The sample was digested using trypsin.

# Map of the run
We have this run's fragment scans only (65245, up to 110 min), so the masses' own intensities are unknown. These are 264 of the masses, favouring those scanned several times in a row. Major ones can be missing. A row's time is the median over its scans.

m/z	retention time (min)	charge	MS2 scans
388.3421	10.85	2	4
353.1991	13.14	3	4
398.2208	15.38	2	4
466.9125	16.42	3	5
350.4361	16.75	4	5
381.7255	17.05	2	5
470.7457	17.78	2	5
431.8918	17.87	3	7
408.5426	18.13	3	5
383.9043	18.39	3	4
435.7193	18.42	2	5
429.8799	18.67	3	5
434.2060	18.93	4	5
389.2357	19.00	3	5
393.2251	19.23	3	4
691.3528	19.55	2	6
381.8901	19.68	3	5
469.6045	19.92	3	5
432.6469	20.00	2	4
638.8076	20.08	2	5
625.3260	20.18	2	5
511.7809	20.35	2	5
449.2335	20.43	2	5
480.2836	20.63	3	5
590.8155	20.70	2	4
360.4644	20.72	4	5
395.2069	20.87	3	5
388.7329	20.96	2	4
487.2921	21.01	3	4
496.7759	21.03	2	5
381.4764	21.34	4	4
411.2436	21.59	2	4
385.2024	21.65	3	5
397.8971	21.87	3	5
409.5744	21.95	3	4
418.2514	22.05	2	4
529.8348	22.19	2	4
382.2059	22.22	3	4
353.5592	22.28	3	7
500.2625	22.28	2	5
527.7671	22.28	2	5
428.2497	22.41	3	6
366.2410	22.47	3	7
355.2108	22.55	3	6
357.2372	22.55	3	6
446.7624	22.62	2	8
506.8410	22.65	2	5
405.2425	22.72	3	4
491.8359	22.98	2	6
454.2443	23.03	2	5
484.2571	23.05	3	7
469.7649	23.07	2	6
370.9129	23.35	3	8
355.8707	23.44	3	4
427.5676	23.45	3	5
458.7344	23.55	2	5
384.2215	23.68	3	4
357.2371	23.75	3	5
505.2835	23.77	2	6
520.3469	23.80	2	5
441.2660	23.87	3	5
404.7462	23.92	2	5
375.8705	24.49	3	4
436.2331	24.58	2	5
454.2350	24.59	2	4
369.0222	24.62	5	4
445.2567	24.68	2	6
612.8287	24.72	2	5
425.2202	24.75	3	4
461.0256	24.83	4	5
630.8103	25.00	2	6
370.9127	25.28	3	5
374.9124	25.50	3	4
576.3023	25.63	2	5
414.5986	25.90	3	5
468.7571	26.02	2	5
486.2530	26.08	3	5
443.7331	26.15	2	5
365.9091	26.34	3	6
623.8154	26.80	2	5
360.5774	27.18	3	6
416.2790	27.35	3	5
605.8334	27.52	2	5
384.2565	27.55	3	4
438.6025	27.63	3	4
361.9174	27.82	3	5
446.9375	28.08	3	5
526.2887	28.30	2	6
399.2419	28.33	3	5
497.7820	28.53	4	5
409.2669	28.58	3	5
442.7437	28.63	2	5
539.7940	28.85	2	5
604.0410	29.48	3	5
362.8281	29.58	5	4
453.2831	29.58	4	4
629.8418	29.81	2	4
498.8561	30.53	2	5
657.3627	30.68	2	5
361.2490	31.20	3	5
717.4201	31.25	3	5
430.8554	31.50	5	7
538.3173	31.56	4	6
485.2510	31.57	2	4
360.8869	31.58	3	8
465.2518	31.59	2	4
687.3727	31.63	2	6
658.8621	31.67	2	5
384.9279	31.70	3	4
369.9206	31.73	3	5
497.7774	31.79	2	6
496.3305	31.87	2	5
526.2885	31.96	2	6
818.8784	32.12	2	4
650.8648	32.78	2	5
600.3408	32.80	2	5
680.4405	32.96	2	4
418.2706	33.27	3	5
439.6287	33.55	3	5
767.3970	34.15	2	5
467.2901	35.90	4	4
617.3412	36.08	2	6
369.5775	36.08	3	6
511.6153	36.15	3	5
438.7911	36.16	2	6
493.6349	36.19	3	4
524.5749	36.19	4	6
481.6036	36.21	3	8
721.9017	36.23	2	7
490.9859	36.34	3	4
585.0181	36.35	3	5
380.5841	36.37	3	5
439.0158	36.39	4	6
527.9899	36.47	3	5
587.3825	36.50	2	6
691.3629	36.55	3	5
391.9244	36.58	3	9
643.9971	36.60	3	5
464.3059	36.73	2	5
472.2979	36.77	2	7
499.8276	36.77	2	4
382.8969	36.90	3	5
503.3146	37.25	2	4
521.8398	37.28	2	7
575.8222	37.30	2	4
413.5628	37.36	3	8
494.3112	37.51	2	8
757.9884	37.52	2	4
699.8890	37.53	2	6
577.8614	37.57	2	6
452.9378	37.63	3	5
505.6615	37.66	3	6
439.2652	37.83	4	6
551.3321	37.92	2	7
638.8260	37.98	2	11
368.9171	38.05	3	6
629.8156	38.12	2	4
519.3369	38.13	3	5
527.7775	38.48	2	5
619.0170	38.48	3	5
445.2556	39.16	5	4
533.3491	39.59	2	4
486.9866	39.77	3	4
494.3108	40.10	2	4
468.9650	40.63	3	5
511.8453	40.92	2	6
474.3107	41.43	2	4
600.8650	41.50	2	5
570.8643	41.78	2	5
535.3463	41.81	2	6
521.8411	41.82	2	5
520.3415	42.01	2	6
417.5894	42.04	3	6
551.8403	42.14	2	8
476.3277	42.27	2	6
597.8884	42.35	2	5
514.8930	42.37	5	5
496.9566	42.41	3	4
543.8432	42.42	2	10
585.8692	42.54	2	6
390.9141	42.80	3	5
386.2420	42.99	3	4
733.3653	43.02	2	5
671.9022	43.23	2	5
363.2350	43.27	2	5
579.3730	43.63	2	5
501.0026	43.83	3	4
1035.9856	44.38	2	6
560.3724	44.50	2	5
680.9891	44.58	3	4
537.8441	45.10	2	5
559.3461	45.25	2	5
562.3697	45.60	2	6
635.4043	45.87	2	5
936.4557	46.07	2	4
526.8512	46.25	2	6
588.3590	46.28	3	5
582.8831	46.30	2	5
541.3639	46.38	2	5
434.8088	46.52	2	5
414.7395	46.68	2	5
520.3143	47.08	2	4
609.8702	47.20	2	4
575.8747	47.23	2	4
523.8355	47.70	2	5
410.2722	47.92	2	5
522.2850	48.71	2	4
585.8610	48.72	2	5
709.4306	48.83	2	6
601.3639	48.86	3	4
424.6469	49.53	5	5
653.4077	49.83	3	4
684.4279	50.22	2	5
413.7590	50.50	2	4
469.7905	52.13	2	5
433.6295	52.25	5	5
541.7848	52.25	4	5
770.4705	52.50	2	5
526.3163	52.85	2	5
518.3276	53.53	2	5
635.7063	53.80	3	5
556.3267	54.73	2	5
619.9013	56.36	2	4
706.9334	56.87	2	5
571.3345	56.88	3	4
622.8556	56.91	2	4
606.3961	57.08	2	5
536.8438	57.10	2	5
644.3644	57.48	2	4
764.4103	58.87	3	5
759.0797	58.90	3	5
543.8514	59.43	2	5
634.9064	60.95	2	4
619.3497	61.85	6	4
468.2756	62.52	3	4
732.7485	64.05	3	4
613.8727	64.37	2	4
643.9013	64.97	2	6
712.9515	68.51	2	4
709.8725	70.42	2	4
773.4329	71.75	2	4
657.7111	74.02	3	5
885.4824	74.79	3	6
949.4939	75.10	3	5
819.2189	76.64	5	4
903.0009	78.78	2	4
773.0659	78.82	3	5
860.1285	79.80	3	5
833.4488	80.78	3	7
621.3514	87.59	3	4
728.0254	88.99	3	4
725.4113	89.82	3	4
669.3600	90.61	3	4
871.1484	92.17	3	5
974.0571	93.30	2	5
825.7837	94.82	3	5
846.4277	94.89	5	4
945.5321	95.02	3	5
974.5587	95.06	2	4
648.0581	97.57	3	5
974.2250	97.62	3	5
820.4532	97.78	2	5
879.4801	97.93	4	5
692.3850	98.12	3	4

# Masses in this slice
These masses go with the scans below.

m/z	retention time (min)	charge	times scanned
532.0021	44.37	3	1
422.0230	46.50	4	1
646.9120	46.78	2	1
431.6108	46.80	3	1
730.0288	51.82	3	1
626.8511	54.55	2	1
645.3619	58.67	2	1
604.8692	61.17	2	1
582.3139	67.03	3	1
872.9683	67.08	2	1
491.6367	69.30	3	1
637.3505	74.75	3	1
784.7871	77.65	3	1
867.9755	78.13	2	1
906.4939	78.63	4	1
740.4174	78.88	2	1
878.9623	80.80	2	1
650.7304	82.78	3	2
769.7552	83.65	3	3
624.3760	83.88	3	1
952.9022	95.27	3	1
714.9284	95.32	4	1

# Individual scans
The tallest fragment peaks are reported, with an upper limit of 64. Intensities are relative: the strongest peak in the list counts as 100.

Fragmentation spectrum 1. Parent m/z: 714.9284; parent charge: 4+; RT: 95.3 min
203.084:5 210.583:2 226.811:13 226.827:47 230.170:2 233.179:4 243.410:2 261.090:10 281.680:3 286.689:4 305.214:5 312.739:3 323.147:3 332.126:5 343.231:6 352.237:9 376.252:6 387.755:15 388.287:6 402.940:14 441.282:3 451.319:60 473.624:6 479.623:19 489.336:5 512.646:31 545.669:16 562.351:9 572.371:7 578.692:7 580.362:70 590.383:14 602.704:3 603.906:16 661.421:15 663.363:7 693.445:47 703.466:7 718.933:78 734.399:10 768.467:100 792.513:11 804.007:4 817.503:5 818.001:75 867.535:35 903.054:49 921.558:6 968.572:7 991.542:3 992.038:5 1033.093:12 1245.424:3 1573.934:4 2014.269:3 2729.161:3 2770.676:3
Call: (+304.21)-AITLAK(+304.21)DDVVVAMEVLEK(+304.21) (almost certain, 99%)
Assignments: internal AM (203.084); internal ME (261.090); y2-H2O++ (281.680); intact tag (305.214); internal AME (332.126); b1+ (376.252); y4-H2O++ (387.755); y1+ (451.319); b2+ (489.336); y2-H2O+ (562.351); b3-H2O+ (572.371); y2+ (580.362); b3+ (590.383); b6++ (603.906); b7++ (661.421); internal K(+304.21)DD (663.363); y3+ (693.445); b4+ (703.466); b8++ (718.933); internal AK(+304.21)DD (734.399); b9++ (768.467); y4+ (792.513); b10++ (818.001); b11++ (867.535); b12++ (903.054); y5+ (921.558); b13++ (968.572); b14++ (1033.093)

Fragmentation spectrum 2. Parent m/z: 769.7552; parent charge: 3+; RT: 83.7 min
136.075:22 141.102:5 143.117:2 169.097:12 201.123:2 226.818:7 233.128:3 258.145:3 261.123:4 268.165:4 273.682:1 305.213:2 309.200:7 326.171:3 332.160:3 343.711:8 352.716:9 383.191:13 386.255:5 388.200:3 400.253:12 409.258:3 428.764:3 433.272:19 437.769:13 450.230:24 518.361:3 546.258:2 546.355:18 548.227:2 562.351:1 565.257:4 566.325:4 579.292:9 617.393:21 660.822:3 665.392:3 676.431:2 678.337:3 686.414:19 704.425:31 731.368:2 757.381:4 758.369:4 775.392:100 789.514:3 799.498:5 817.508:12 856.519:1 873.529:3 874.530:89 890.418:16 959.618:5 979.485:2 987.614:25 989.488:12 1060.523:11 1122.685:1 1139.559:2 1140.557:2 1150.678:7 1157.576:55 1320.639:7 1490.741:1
Call: (+304.21)-QIASLGIYPAVDPLDSTSR (almost certain, 99%)
Assignments: imm Y (136.075); internal PA-CO (141.102); internal PA (169.097); internal SL (201.123); internal YP-CO (233.128); internal SLG (258.145); internal YP (261.123); internal PAV (268.165); intact tag (305.213); internal DPL (326.171); internal YPA (332.160); internal PAVD (383.191); y7++ (388.200); b1+ (433.272); y4+ (450.230); a2+ (518.361); b2+ (546.355); y5-NH3+ (548.227); y5+ (565.257); y11++ (579.292); b3+ (617.393); y12++ (660.822); a4+ (676.431); y6+ (678.337); b4-H2O+ (686.414); b4+ (704.425); y7-H2O+ (757.381); y7-NH3+ (758.369); y7+ (775.392); a5+ (789.514); b5-H2O+ (799.498); b5+ (817.508); b6-H2O+ (856.519); b6+ (874.530); y8+ (890.418); a7+ (959.618); b7+ (987.614); y9+ (989.488); y10+ (1060.523); a8+ (1122.685); y11-H2O+ (1139.559); y11-NH3+ (1140.557); b8+ (1150.678); y11+ (1157.576); y12+ (1320.639); y14+ (1490.741)

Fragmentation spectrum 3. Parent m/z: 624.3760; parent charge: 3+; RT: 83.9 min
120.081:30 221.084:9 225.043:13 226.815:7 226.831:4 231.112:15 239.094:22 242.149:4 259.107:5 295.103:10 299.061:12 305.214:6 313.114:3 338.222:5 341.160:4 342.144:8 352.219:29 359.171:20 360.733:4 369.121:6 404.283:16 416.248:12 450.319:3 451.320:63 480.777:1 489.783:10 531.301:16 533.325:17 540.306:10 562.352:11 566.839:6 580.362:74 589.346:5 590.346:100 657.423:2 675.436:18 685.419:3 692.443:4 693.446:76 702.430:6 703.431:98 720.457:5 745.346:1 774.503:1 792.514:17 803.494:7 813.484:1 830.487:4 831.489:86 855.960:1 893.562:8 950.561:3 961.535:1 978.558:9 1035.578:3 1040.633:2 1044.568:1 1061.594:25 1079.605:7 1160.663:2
Call: (+304.21)-VEGLQFTVLEK(+304.21) (almost certain, 99%)
Assignments: imm F (120.081); internal LQ (242.149); intact tag (305.214); y3-H2O++ (338.222); b1+ (404.283); y1+ (451.320); b2+ (533.325); a3+ (562.352); y2+ (580.362); b3+ (590.346); y3-H2O+ (675.436); b4-H2O+ (685.419); y3+ (693.446); b4+ (703.431); y4-H2O+ (774.503); y4+ (792.514); a5+ (803.494); b5-H2O+ (813.484); b5+ (831.489); y5+ (893.562); a6+ (950.561); b6-NH3+ (961.535); b6+ (978.558); y6+ (1040.633); b7-H2O+ (1061.594); b7+ (1079.605); b8-H2O+ (1160.663)

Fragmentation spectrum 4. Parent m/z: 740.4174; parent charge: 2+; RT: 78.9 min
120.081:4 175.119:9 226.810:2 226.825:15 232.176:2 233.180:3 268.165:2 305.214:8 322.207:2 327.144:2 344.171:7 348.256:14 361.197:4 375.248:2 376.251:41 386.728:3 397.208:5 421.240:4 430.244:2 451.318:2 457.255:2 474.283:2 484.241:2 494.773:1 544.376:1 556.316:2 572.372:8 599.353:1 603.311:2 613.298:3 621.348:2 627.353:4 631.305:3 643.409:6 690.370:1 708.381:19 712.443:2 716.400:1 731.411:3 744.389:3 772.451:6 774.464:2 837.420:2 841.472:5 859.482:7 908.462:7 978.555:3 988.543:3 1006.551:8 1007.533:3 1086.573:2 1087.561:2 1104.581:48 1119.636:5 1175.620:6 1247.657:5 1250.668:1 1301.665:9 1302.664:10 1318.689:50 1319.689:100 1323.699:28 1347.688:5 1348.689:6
Call: (+304.21)-APVAESFIWR (almost certain, 99%)
Assignments: imm F (120.081); y1+ (175.119); internal PVA (268.165); intact tag (305.214); y2-NH3+ (344.171); a1+ (348.256); y2+ (361.197); b1+ (376.251); internal PVAE (397.208); y3-NH3+ (457.255); y3+ (474.283); internal PVAES (484.241); a3+ (544.376); b3+ (572.372); y4+ (621.348); internal PVAESF (631.305); b4+ (643.409); y5-H2O+ (690.370); y5+ (708.381); p-H2O++ (731.411); b5+ (772.451); y6+ (837.420); b6-H2O+ (841.472); b6+ (859.482); y7+ (908.462); a7+ (978.555); b7-H2O+ (988.543); b7+ (1006.551); y8+ (1007.533); y9-H2O+ (1086.573); y9-NH3+ (1087.561); y9+ (1104.581); b8+ (1119.636)

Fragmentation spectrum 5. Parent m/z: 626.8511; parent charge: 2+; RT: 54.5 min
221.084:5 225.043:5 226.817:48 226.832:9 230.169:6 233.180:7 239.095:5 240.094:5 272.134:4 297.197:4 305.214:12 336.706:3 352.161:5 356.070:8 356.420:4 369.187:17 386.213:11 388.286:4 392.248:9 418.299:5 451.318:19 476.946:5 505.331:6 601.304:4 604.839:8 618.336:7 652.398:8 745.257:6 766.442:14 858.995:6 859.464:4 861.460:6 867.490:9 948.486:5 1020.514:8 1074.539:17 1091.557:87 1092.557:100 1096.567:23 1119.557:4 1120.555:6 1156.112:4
Call: (+304.21)-SLFNTPNR (almost certain, 98%)
Assignments: y2-NH3+ (272.134); intact tag (305.214); y3-NH3+ (369.187); y3+ (386.213); b1+ (392.248); b2+ (505.331); y5+ (601.304); p-NH3++ (618.336); b3+ (652.398); b4+ (766.442); y7+ (861.460); b5+ (867.490)

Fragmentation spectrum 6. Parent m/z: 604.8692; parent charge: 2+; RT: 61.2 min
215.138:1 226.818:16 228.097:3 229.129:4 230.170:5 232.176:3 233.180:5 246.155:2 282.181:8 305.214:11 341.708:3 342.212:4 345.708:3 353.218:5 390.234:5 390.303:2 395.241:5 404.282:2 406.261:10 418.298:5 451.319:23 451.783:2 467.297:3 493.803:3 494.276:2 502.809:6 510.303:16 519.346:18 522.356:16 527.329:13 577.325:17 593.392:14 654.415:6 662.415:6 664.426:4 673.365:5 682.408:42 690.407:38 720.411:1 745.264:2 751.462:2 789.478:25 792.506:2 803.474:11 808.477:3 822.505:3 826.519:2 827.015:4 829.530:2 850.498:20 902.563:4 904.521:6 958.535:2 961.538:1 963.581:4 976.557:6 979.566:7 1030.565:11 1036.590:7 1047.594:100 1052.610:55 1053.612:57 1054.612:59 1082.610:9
Call: (+304.21)-TLYPALAR (almost certain, 99%)
Assignments: y2-NH3+ (229.129); y2+ (246.155); internal PAL (282.181); intact tag (305.214); y3-NH3+ (342.212); internal PALA (353.218); b1+ (406.261); y5-NH3+ (510.303); b2+ (519.346); y5+ (527.329); a3+ (654.415); y6-NH3+ (673.365); b3+ (682.408); y7+ (803.474); a5+ (822.505); b5+ (850.498); b6+ (963.581)
Probably mixed in: (+304.21)-SAGGIVLTGSAAAK(+304.21), 3+, precursor 604.37. Ions: y1+ (451.319); y2+ (522.356); b4+ (577.325); y3+ (593.392); y4+ (664.426); b5+ (690.407); y5+ (751.462); b6+ (789.478); b7+ (902.563)

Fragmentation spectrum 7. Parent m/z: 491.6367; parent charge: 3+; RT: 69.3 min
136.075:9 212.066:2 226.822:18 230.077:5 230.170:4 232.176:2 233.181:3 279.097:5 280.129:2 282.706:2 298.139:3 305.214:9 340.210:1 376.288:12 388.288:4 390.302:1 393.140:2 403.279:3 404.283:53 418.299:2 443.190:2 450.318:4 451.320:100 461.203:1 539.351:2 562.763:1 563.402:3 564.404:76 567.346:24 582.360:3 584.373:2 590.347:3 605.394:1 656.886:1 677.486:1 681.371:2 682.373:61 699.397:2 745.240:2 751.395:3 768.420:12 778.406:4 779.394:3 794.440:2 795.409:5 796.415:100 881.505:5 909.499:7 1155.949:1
Call: (+304.21)-VYDNILK(+304.21) (highly likely, 95%)
Assignments: imm Y (136.075); internal DN (230.077); internal YD (279.097); y2++ (282.706); intact tag (305.214); a1+ (376.288); internal YDN (393.140); b1+ (404.283); y1+ (451.320); a2+ (539.351); y2+ (564.404); b2+ (567.346); y3+ (677.486); b3+ (682.373); a4+ (768.420); b4-H2O+ (778.406); b4-NH3+ (779.394); b4+ (796.415); a5+ (881.505); b5+ (909.499)

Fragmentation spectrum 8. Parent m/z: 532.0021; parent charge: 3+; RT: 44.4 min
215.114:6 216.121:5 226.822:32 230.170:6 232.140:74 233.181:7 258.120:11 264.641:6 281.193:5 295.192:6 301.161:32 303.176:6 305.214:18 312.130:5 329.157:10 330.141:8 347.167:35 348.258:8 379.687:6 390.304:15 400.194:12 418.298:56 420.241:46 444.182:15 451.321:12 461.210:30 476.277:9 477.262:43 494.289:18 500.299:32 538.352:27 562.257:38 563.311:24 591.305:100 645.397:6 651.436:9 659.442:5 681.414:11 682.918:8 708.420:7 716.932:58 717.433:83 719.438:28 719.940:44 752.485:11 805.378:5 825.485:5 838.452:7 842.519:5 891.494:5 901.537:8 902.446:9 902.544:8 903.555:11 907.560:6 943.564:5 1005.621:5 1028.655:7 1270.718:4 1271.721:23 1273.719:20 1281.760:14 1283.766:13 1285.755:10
Call: (+304.21)-RQPGVTISK(+304.21) (highly likely, 90%)
Assignments: b2++ (295.192); intact tag (305.214); y1+ (451.321); y2+ (538.352); y3+ (651.436); y4+ (752.485); b5-NH3+ (825.485); b5+ (842.519); b6+ (943.564); y7+ (1005.621)

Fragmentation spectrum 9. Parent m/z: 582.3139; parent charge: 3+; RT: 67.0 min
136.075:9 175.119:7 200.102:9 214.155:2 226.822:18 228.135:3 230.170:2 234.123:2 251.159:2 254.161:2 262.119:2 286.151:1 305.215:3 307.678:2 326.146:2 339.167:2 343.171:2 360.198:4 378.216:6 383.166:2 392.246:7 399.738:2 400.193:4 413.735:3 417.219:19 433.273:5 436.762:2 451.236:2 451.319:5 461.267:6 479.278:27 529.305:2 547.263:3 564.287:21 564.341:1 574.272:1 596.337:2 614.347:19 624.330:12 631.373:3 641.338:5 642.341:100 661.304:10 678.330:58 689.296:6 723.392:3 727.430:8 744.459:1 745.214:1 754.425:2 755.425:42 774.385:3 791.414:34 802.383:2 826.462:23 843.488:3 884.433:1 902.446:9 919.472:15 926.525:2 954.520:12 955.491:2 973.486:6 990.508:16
Call: (+304.21)-SSYIAQINFGGQR (almost certain, 99%)
Assignments: imm Y (136.075); y1+ (175.119); internal AQ (200.102); internal IN (228.135); internal NF-CO (234.123); internal NF (262.119); y2-NH3+ (286.151); intact tag (305.215); y3-NH3+ (343.171); y3+ (360.198); b1+ (392.246); y4-NH3+ (400.193); y4+ (417.219); b2-H2O+ (461.267); b2+ (479.278); y5-NH3+ (547.263); y5+ (564.287); a3+ (614.347); b3-H2O+ (624.330); b3+ (642.341); y6-NH3+ (661.304); y6+ (678.330); a4+ (727.430); b4+ (755.425); y7-NH3+ (774.385); y7+ (791.414); b5+ (826.462); y8-NH3+ (902.446); y8+ (919.472); a6+ (926.525); b6+ (954.520); y9-NH3+ (973.486); y9+ (990.508)

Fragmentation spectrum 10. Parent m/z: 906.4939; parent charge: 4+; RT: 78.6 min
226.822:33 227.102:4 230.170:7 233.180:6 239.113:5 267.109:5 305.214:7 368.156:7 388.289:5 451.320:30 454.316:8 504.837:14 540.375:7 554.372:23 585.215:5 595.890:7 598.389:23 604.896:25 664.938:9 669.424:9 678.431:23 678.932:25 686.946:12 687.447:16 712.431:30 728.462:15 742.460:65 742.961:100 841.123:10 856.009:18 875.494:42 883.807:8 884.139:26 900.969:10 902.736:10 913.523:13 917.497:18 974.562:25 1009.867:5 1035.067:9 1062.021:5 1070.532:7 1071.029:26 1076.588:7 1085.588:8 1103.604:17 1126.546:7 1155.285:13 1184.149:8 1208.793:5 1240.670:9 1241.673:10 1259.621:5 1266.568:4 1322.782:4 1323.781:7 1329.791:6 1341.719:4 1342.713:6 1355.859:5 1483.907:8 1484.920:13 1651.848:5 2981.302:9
Call: (+304.21)-GK(+304.21)LTVTFQPEN(+0.98)GGETITHEVYNFK(+304.21) (highly likely, 95%)
Assignments: internal PE (227.102); internal TH (239.113); internal HE (267.109); intact tag (305.214); internal THE (368.156); y1+ (451.320); b3++ (454.316); b4++ (504.837); b5++ (554.372); internal PEN(+0.98)GGE (585.215); b6-H2O++ (595.890); y2+ (598.389); b6++ (604.896); b7-H2O++ (669.424); b7++ (678.431); b7++ isotope (678.932); y3+ (712.431); b8++ (742.460); b8++ isotope (742.961); y4+ (875.494); b19+++ (883.807); y5+ (974.562); y16-NH3++ (1062.021); y16++ (1070.532); y6-H2O+ (1085.588); y6+ (1103.604); b6+ (1208.793); y7+ (1240.670); y7+ isotope (1241.673); y8+ (1341.719); y8+ isotope (1342.713); b7+ (1355.859); b8+ (1483.907); b8+ isotope (1484.920)

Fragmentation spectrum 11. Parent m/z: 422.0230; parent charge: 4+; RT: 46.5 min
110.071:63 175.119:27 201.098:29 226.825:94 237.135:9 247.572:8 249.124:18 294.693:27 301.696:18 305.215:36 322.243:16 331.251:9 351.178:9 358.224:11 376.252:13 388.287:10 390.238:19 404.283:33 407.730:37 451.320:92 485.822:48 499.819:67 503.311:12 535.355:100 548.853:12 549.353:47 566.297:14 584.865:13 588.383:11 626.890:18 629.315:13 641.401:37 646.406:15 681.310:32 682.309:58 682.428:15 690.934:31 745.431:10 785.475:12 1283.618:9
Call: (+304.21)-VIERPVVHK(+304.21) (almost certain, 99%)
Assignments: imm H (110.071); y2++ (294.693); intact tag (305.215); y7+++ (390.238); b1+ (404.283); y1+ (451.320); b6++ (499.819); b7++ (549.353); y7++ (584.865); y2+ (588.383); y8++ (641.401); b3+ (646.406)

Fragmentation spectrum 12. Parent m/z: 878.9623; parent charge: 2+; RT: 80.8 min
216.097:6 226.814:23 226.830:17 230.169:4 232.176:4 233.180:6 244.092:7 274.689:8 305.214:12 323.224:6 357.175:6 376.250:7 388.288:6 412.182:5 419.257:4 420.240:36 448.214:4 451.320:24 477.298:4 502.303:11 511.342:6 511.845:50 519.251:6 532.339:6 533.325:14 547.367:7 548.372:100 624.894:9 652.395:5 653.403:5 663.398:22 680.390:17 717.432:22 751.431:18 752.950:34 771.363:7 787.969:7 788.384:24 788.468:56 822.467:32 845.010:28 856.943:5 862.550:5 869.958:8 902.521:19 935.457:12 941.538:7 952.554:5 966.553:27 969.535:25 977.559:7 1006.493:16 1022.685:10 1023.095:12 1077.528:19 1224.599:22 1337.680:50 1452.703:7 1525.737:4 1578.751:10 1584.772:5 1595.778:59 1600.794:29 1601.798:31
Call: (+304.21)-DLFAAFPATAGSER (almost certain, 99%)
Assignments: internal AGS (216.097); intact tag (305.214); b1+ (420.240); y4+ (448.214); y5+ (519.251); b2+ (533.325); a3+ (652.395); b3+ (680.390); b4+ (751.431); y8-NH3+ (771.363); y8+ (788.384); b5+ (822.467); p-H2O++ (869.958); y9+ (935.457); a6+ (941.538); b6+ (969.535); y10+ (1006.493); y11+ (1077.528); y12+ (1224.599); y13+ (1337.680)

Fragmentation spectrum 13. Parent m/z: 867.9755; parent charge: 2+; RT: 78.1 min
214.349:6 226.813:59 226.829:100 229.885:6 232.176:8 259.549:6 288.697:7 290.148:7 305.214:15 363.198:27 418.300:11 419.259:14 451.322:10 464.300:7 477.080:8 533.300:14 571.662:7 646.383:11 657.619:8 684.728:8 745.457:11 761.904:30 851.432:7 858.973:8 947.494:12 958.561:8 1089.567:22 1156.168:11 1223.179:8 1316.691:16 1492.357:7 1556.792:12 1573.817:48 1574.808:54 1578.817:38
Call: (+304.21)-NNIAAGLIWDTSR (almost certain, 99%)
Assignments: intact tag (305.214); y3+ (363.198); b1+ (419.259); b2+ (533.300); b3+ (646.383); p-H2O++ (858.973); y8+ (947.494); b7+ (958.561); y10+ (1089.567); y12+ (1316.691)

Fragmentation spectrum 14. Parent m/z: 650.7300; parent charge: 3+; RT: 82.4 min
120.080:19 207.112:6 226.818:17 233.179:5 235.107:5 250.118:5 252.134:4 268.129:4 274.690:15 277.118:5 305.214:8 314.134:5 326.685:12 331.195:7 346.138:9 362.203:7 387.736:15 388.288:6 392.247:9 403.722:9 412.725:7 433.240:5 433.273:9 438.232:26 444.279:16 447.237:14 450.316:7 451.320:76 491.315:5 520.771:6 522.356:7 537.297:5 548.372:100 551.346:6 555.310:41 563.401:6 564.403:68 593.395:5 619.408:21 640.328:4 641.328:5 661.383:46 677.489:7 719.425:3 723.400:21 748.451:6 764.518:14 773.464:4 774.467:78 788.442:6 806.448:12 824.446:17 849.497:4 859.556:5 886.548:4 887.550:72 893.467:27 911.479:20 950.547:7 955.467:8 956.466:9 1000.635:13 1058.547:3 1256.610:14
Call: (+304.21)-QLDLLITTEAPK(+304.21) (almost certain, 99%)
Assignments: y2++ (274.690); intact tag (305.214); b1+ (433.273); y1+ (451.320); y2+ (548.372); y3+ (619.408); b3+ (661.383); y4+ (748.451); b4+ (774.467); y5+ (849.497); a5+ (859.556); b5+ (887.550); y6+ (950.547); b6+ (1000.635)
Probably mixed in: (+304.21)-SYPATSFESILK(+304.21), 3+, precursor 651.04. Ions: b2+ (555.310); y2+ (564.403); y3+ (677.489); b4+ (723.400); y4+ (764.518); b5+ (824.446); b6+ (911.479); b7+ (1058.547)

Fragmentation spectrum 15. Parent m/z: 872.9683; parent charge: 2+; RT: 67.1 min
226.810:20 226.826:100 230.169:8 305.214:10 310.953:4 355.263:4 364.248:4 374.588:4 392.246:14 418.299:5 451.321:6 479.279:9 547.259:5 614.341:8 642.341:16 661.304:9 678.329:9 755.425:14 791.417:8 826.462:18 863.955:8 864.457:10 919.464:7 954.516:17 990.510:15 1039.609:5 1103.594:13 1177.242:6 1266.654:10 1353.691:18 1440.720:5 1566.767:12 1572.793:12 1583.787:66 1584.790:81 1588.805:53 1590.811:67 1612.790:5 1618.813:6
The same neutral mass as scan 9, at another charge and at about the same time. The peaks in common include scan 9's b3+, b4+, b5+, b6+, y6+, y7+, y8+ and y9+.
Call: (+304.21)-SSYIAQINFGGQR (almost certain, 99%)
Assignments: intact tag (305.214); a1+ (364.248); b1+ (392.246); b2+ (479.279); y5-NH3+ (547.259); a3+ (614.341); b3+ (642.341); y6-NH3+ (661.304); y6+ (678.329); b4+ (755.425); y7+ (791.417); b5+ (826.462); p-H2O++ (863.955); p-NH3++ (864.457); y8+ (919.464); b6+ (954.516); y9+ (990.510); y10+ (1103.594); y11+ (1266.654); y12+ (1353.691)

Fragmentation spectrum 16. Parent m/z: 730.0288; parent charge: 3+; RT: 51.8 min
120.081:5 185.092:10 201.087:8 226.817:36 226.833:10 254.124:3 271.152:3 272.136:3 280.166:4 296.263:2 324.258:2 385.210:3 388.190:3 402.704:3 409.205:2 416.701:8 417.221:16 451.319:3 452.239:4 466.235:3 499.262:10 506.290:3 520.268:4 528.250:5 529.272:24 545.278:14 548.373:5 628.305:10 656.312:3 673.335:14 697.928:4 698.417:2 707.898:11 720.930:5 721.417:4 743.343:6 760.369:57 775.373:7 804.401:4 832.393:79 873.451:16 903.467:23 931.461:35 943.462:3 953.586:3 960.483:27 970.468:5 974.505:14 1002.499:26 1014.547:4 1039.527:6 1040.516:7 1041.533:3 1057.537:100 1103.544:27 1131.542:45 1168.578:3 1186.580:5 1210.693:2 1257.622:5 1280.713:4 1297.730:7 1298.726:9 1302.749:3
Call: NRIDEFGVAEPSISQQGANR (almost certain, 99%)
Assignments: imm F (120.081); internal PS (185.092); internal AE (201.087); b2-NH3+ (254.124); b2+ (271.152); y2-NH3+ (272.136); internal PSIS (385.210); b6++ (388.190); b7++ (416.701); y4+ (417.221); b8++ (466.235); b4+ (499.262); y10-H2O++ (520.268); y5-NH3+ (528.250); y10++ (529.272); y5+ (545.278); b5+ (628.305); y6-NH3+ (656.312); y6+ (673.335); y7-NH3+ (743.343); y7+ (760.369); b6+ (775.373); a7+ (804.401); b7+ (832.393); y8+ (873.451); a8+ (903.467); b8+ (931.461); y9-NH3+ (943.462); y9+ (960.483); a9+ (974.505); b9+ (1002.499); y10-H2O+ (1039.527); y10-NH3+ (1040.516); y10+ (1057.537); a10+ (1103.544); b10+ (1131.542); y11-H2O+ (1168.578); y11+ (1186.580); y12+ (1257.622)

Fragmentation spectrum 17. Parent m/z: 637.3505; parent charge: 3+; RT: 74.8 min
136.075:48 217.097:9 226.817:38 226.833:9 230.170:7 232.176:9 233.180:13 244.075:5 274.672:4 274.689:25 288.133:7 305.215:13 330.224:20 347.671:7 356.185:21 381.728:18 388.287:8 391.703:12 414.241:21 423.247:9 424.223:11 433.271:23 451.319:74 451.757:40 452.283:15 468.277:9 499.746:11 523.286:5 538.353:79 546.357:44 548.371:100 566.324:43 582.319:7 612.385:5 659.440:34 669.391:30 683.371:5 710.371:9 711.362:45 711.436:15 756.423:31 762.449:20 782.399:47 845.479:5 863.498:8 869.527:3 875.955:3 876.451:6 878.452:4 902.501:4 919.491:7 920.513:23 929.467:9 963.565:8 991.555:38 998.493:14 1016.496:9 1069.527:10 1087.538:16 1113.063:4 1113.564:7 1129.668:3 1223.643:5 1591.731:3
Call: (+304.21)-QLICTGAYSMSK(+304.21) (almost certain, 99%)
Assignments: imm Y (136.075); intact tag (305.215); b1+ (433.271); y1+ (451.319); y2+ (538.353); b2+ (546.357); b3+ (659.440); y3+ (669.391); y4+ (756.423); b4+ (762.449); b5-H2O+ (845.479); b5+ (863.498); b6-H2O+ (902.501); y5+ (919.491); b6+ (920.513); a7+ (963.565); b7+ (991.555); b9-H2O+ (1223.643)

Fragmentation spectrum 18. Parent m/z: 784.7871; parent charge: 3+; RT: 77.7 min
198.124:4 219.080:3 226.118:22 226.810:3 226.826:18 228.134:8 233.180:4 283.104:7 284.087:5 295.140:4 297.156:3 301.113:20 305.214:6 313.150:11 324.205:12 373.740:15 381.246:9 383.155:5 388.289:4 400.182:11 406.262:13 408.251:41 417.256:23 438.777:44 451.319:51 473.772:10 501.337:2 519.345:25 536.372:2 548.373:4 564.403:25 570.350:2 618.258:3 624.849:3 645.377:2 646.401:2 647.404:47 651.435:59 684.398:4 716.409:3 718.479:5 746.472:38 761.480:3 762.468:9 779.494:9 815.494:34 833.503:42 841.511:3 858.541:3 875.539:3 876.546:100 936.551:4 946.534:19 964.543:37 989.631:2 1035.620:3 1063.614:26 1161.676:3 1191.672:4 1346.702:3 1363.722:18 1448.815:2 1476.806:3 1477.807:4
Call: (+304.21)-TIQVSMVQGDIPQSLK(+304.21) (almost certain, 99%)
Assignments: internal PQ-CO (198.124); internal SM (219.080); internal PQ (226.118); internal QV (228.134); internal PQS-H2O (295.140); internal QGD (301.113); intact tag (305.214); internal PQS (313.150); y4-H2O++ (381.246); internal VQGD (400.182); b1+ (406.262); y5++ (438.777); y1+ (451.319); b2-H2O+ (501.337); b2+ (519.345); y2+ (564.403); y9++ (645.377); b3+ (647.404); y3+ (651.435); a4+ (718.479); b4+ (746.472); y4-H2O+ (761.480); y4-NH3+ (762.468); y4+ (779.494); b5-H2O+ (815.494); b5+ (833.503); y5-H2O+ (858.541); y5+ (876.546); a6+ (936.551); b6-H2O+ (946.534); b6+ (964.543); y6+ (989.631); a7+ (1035.620); b7+ (1063.614); y8+ (1161.676); b8+ (1191.672); b10-NH3+ (1346.702); b10+ (1363.722); a11+ (1448.815); b11+ (1476.806); b11+ isotope (1477.807)

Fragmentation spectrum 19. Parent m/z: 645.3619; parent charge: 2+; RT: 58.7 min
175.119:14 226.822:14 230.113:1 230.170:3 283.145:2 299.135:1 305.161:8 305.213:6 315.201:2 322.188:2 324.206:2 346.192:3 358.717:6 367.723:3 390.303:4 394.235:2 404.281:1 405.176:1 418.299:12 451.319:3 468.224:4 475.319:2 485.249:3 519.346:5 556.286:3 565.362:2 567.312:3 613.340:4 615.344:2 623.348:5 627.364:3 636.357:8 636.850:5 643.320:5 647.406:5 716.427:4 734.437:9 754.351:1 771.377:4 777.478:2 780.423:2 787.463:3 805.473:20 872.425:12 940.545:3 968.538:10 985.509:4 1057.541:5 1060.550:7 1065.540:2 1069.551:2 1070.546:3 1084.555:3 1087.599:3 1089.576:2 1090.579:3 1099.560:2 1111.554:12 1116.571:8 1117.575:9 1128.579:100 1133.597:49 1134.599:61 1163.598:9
Call: (+304.21)-LTQSAYFR (almost certain, 99%)
Assignments: y1+ (175.119); y2-NH3+ (305.161); intact tag (305.213); y2+ (322.188); a1+ (390.303); b1+ (418.299); y3-NH3+ (468.224); y3+ (485.249); b2+ (519.346); y4+ (556.286); p-H2O++ (636.357); p-NH3++ (636.850); y5+ (643.320); b3+ (647.406); b4-H2O+ (716.427); b4+ (734.437); y6-NH3+ (754.351); y6+ (771.377); a5+ (777.478); b5-H2O+ (787.463); b5+ (805.473); y7+ (872.425); a6+ (940.545); b6+ (968.538)

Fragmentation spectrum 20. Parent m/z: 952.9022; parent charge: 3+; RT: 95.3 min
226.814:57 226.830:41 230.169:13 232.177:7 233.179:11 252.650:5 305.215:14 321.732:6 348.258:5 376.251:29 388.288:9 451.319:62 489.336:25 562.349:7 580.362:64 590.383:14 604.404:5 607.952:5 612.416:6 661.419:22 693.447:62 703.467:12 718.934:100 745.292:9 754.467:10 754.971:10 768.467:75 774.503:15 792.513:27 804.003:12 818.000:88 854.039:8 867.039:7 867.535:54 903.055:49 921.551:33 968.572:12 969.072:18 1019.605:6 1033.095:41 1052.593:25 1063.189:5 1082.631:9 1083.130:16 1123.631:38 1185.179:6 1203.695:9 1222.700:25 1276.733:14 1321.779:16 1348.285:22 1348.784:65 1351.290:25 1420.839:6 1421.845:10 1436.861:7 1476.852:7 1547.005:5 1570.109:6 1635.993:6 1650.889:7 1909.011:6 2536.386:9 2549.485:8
The same neutral mass as scan 1, at another charge and at about the same time. Recurring here: scan 1's b12++, b13++, b14++, y1+, y2+, y3+, y4+ and y5+.
Call: (+304.21)-AITLAK(+304.21)DDVVVAMEVLEK(+304.21) (almost certain, 99%)
Assignments: intact tag (305.215); a1+ (348.258); b1+ (376.251); y1+ (451.319); b2+ (489.336); y2-H2O+ (562.349); y2+ (580.362); b3+ (590.383); b7++ (661.419); y3+ (693.447); b4+ (703.467); b8++ (718.934); b9++ (768.467); b5+ (774.503); y4+ (792.513); b10++ (818.000); b11++ (867.535); b12++ (903.055); y5+ (921.551); b13++ (968.572); b13++ isotope (969.072); b14++ (1033.095); y6+ (1052.593); b15++ (1082.631); b15++ isotope (1083.130); y7+ (1123.631); b17++ (1203.695); y8+ (1222.700); y9+ (1321.779); y10+ (1420.839); y10+ isotope (1421.845); b8+ (1436.861); y12+ (1650.889)

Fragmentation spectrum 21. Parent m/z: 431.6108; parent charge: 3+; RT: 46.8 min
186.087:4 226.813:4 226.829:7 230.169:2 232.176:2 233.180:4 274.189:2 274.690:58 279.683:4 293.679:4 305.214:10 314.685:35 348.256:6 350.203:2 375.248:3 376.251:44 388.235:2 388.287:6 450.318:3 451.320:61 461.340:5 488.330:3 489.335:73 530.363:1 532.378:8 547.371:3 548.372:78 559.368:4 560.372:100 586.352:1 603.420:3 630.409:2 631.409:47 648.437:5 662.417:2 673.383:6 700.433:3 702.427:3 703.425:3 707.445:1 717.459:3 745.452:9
Call: (+304.21)-ALAANPK(+304.21) (almost certain, 99%)
Assignments: internal AN (186.087); y2++ (274.690); intact tag (305.214); a1+ (348.256); b1+ (376.251); y1+ (451.320); a2+ (461.340); b2+ (489.335); y2-H2O+ (530.363); a3+ (532.378); y2+ (548.372); b3+ (560.372); b4+ (631.409); y3+ (662.417); a5+ (717.459); b5+ (745.452)

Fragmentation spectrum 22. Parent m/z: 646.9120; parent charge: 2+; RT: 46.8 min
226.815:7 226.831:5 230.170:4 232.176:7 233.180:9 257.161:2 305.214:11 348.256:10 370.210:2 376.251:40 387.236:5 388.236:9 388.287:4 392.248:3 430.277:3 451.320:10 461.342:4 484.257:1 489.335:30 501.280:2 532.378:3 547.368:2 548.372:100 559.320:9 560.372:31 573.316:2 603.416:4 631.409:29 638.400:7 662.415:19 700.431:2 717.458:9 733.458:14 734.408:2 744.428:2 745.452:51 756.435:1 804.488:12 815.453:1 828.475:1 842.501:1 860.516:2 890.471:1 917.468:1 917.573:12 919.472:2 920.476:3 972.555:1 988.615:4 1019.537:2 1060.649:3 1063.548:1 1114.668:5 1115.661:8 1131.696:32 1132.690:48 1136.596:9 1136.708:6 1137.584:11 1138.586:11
Same neutral mass as scan 21, in a different charge state and at about the same time. Shared peaks include that scan's b1+, b2+, b3+, b4+, b5+, y1+, y2+ and y3+.
Call: (+304.21)-ALAANPK(+304.21) (almost certain, 99%)
Assignments: intact tag (305.214); a1+ (348.256); internal LAAN (370.210); b1+ (376.251); y1+ (451.320); a2+ (461.342); b2+ (489.335); a3+ (532.378); y2+ (548.372); b3+ (560.372); a4+ (603.416); b4+ (631.409); p-NH3++ (638.400); y3+ (662.415); a5+ (717.458); y4+ (733.458); b5+ (745.452); y5+ (804.488); b6+ (842.501); y6+ (917.573)

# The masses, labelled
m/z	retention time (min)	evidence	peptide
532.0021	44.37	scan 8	(+304.21)-RQPGVTISK(+304.21)
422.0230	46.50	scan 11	(+304.21)-VIERPVVHK(+304.21)
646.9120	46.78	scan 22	(+304.21)-ALAANPK(+304.21)
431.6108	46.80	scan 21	(+304.21)-ALAANPK(+304.21)
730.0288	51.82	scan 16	NRIDEFGVAEPSISQQGANR
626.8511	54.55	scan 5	(+304.21)-SLFNTPNR
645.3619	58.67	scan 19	(+304.21)-LTQSAYFR
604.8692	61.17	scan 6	(+304.21)-TLYPALAR
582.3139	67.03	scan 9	(+304.21)-SSYIAQINFGGQR
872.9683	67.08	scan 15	(+304.21)-SSYIAQINFGGQR
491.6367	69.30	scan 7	(+304.21)-VYDNILK(+304.21)
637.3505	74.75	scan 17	(+304.21)-QLICTGAYSMSK(+304.21)
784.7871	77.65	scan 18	(+304.21)-TIQVSMVQGDIPQSLK(+304.21)
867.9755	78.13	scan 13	(+304.21)-NNIAAGLIWDTSR
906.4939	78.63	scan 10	(+304.21)-GK(+304.21)LTVTFQPEN(+0.98)GGETITHEVYNFK(+304.21)
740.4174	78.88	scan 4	(+304.21)-APVAESFIWR
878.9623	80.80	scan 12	(+304.21)-DLFAAFPATAGSER
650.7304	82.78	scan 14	(+304.21)-QLDLLITTEAPK(+304.21)
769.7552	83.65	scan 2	(+304.21)-QIASLGIYPAVDPLDSTSR
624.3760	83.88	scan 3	(+304.21)-VEGLQFTVLEK(+304.21)
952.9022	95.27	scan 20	(+304.21)-AITLAK(+304.21)DDVVVAMEVLEK(+304.21)
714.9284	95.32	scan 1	(+304.21)-AITLAK(+304.21)DDVVVAMEVLEK(+304.21)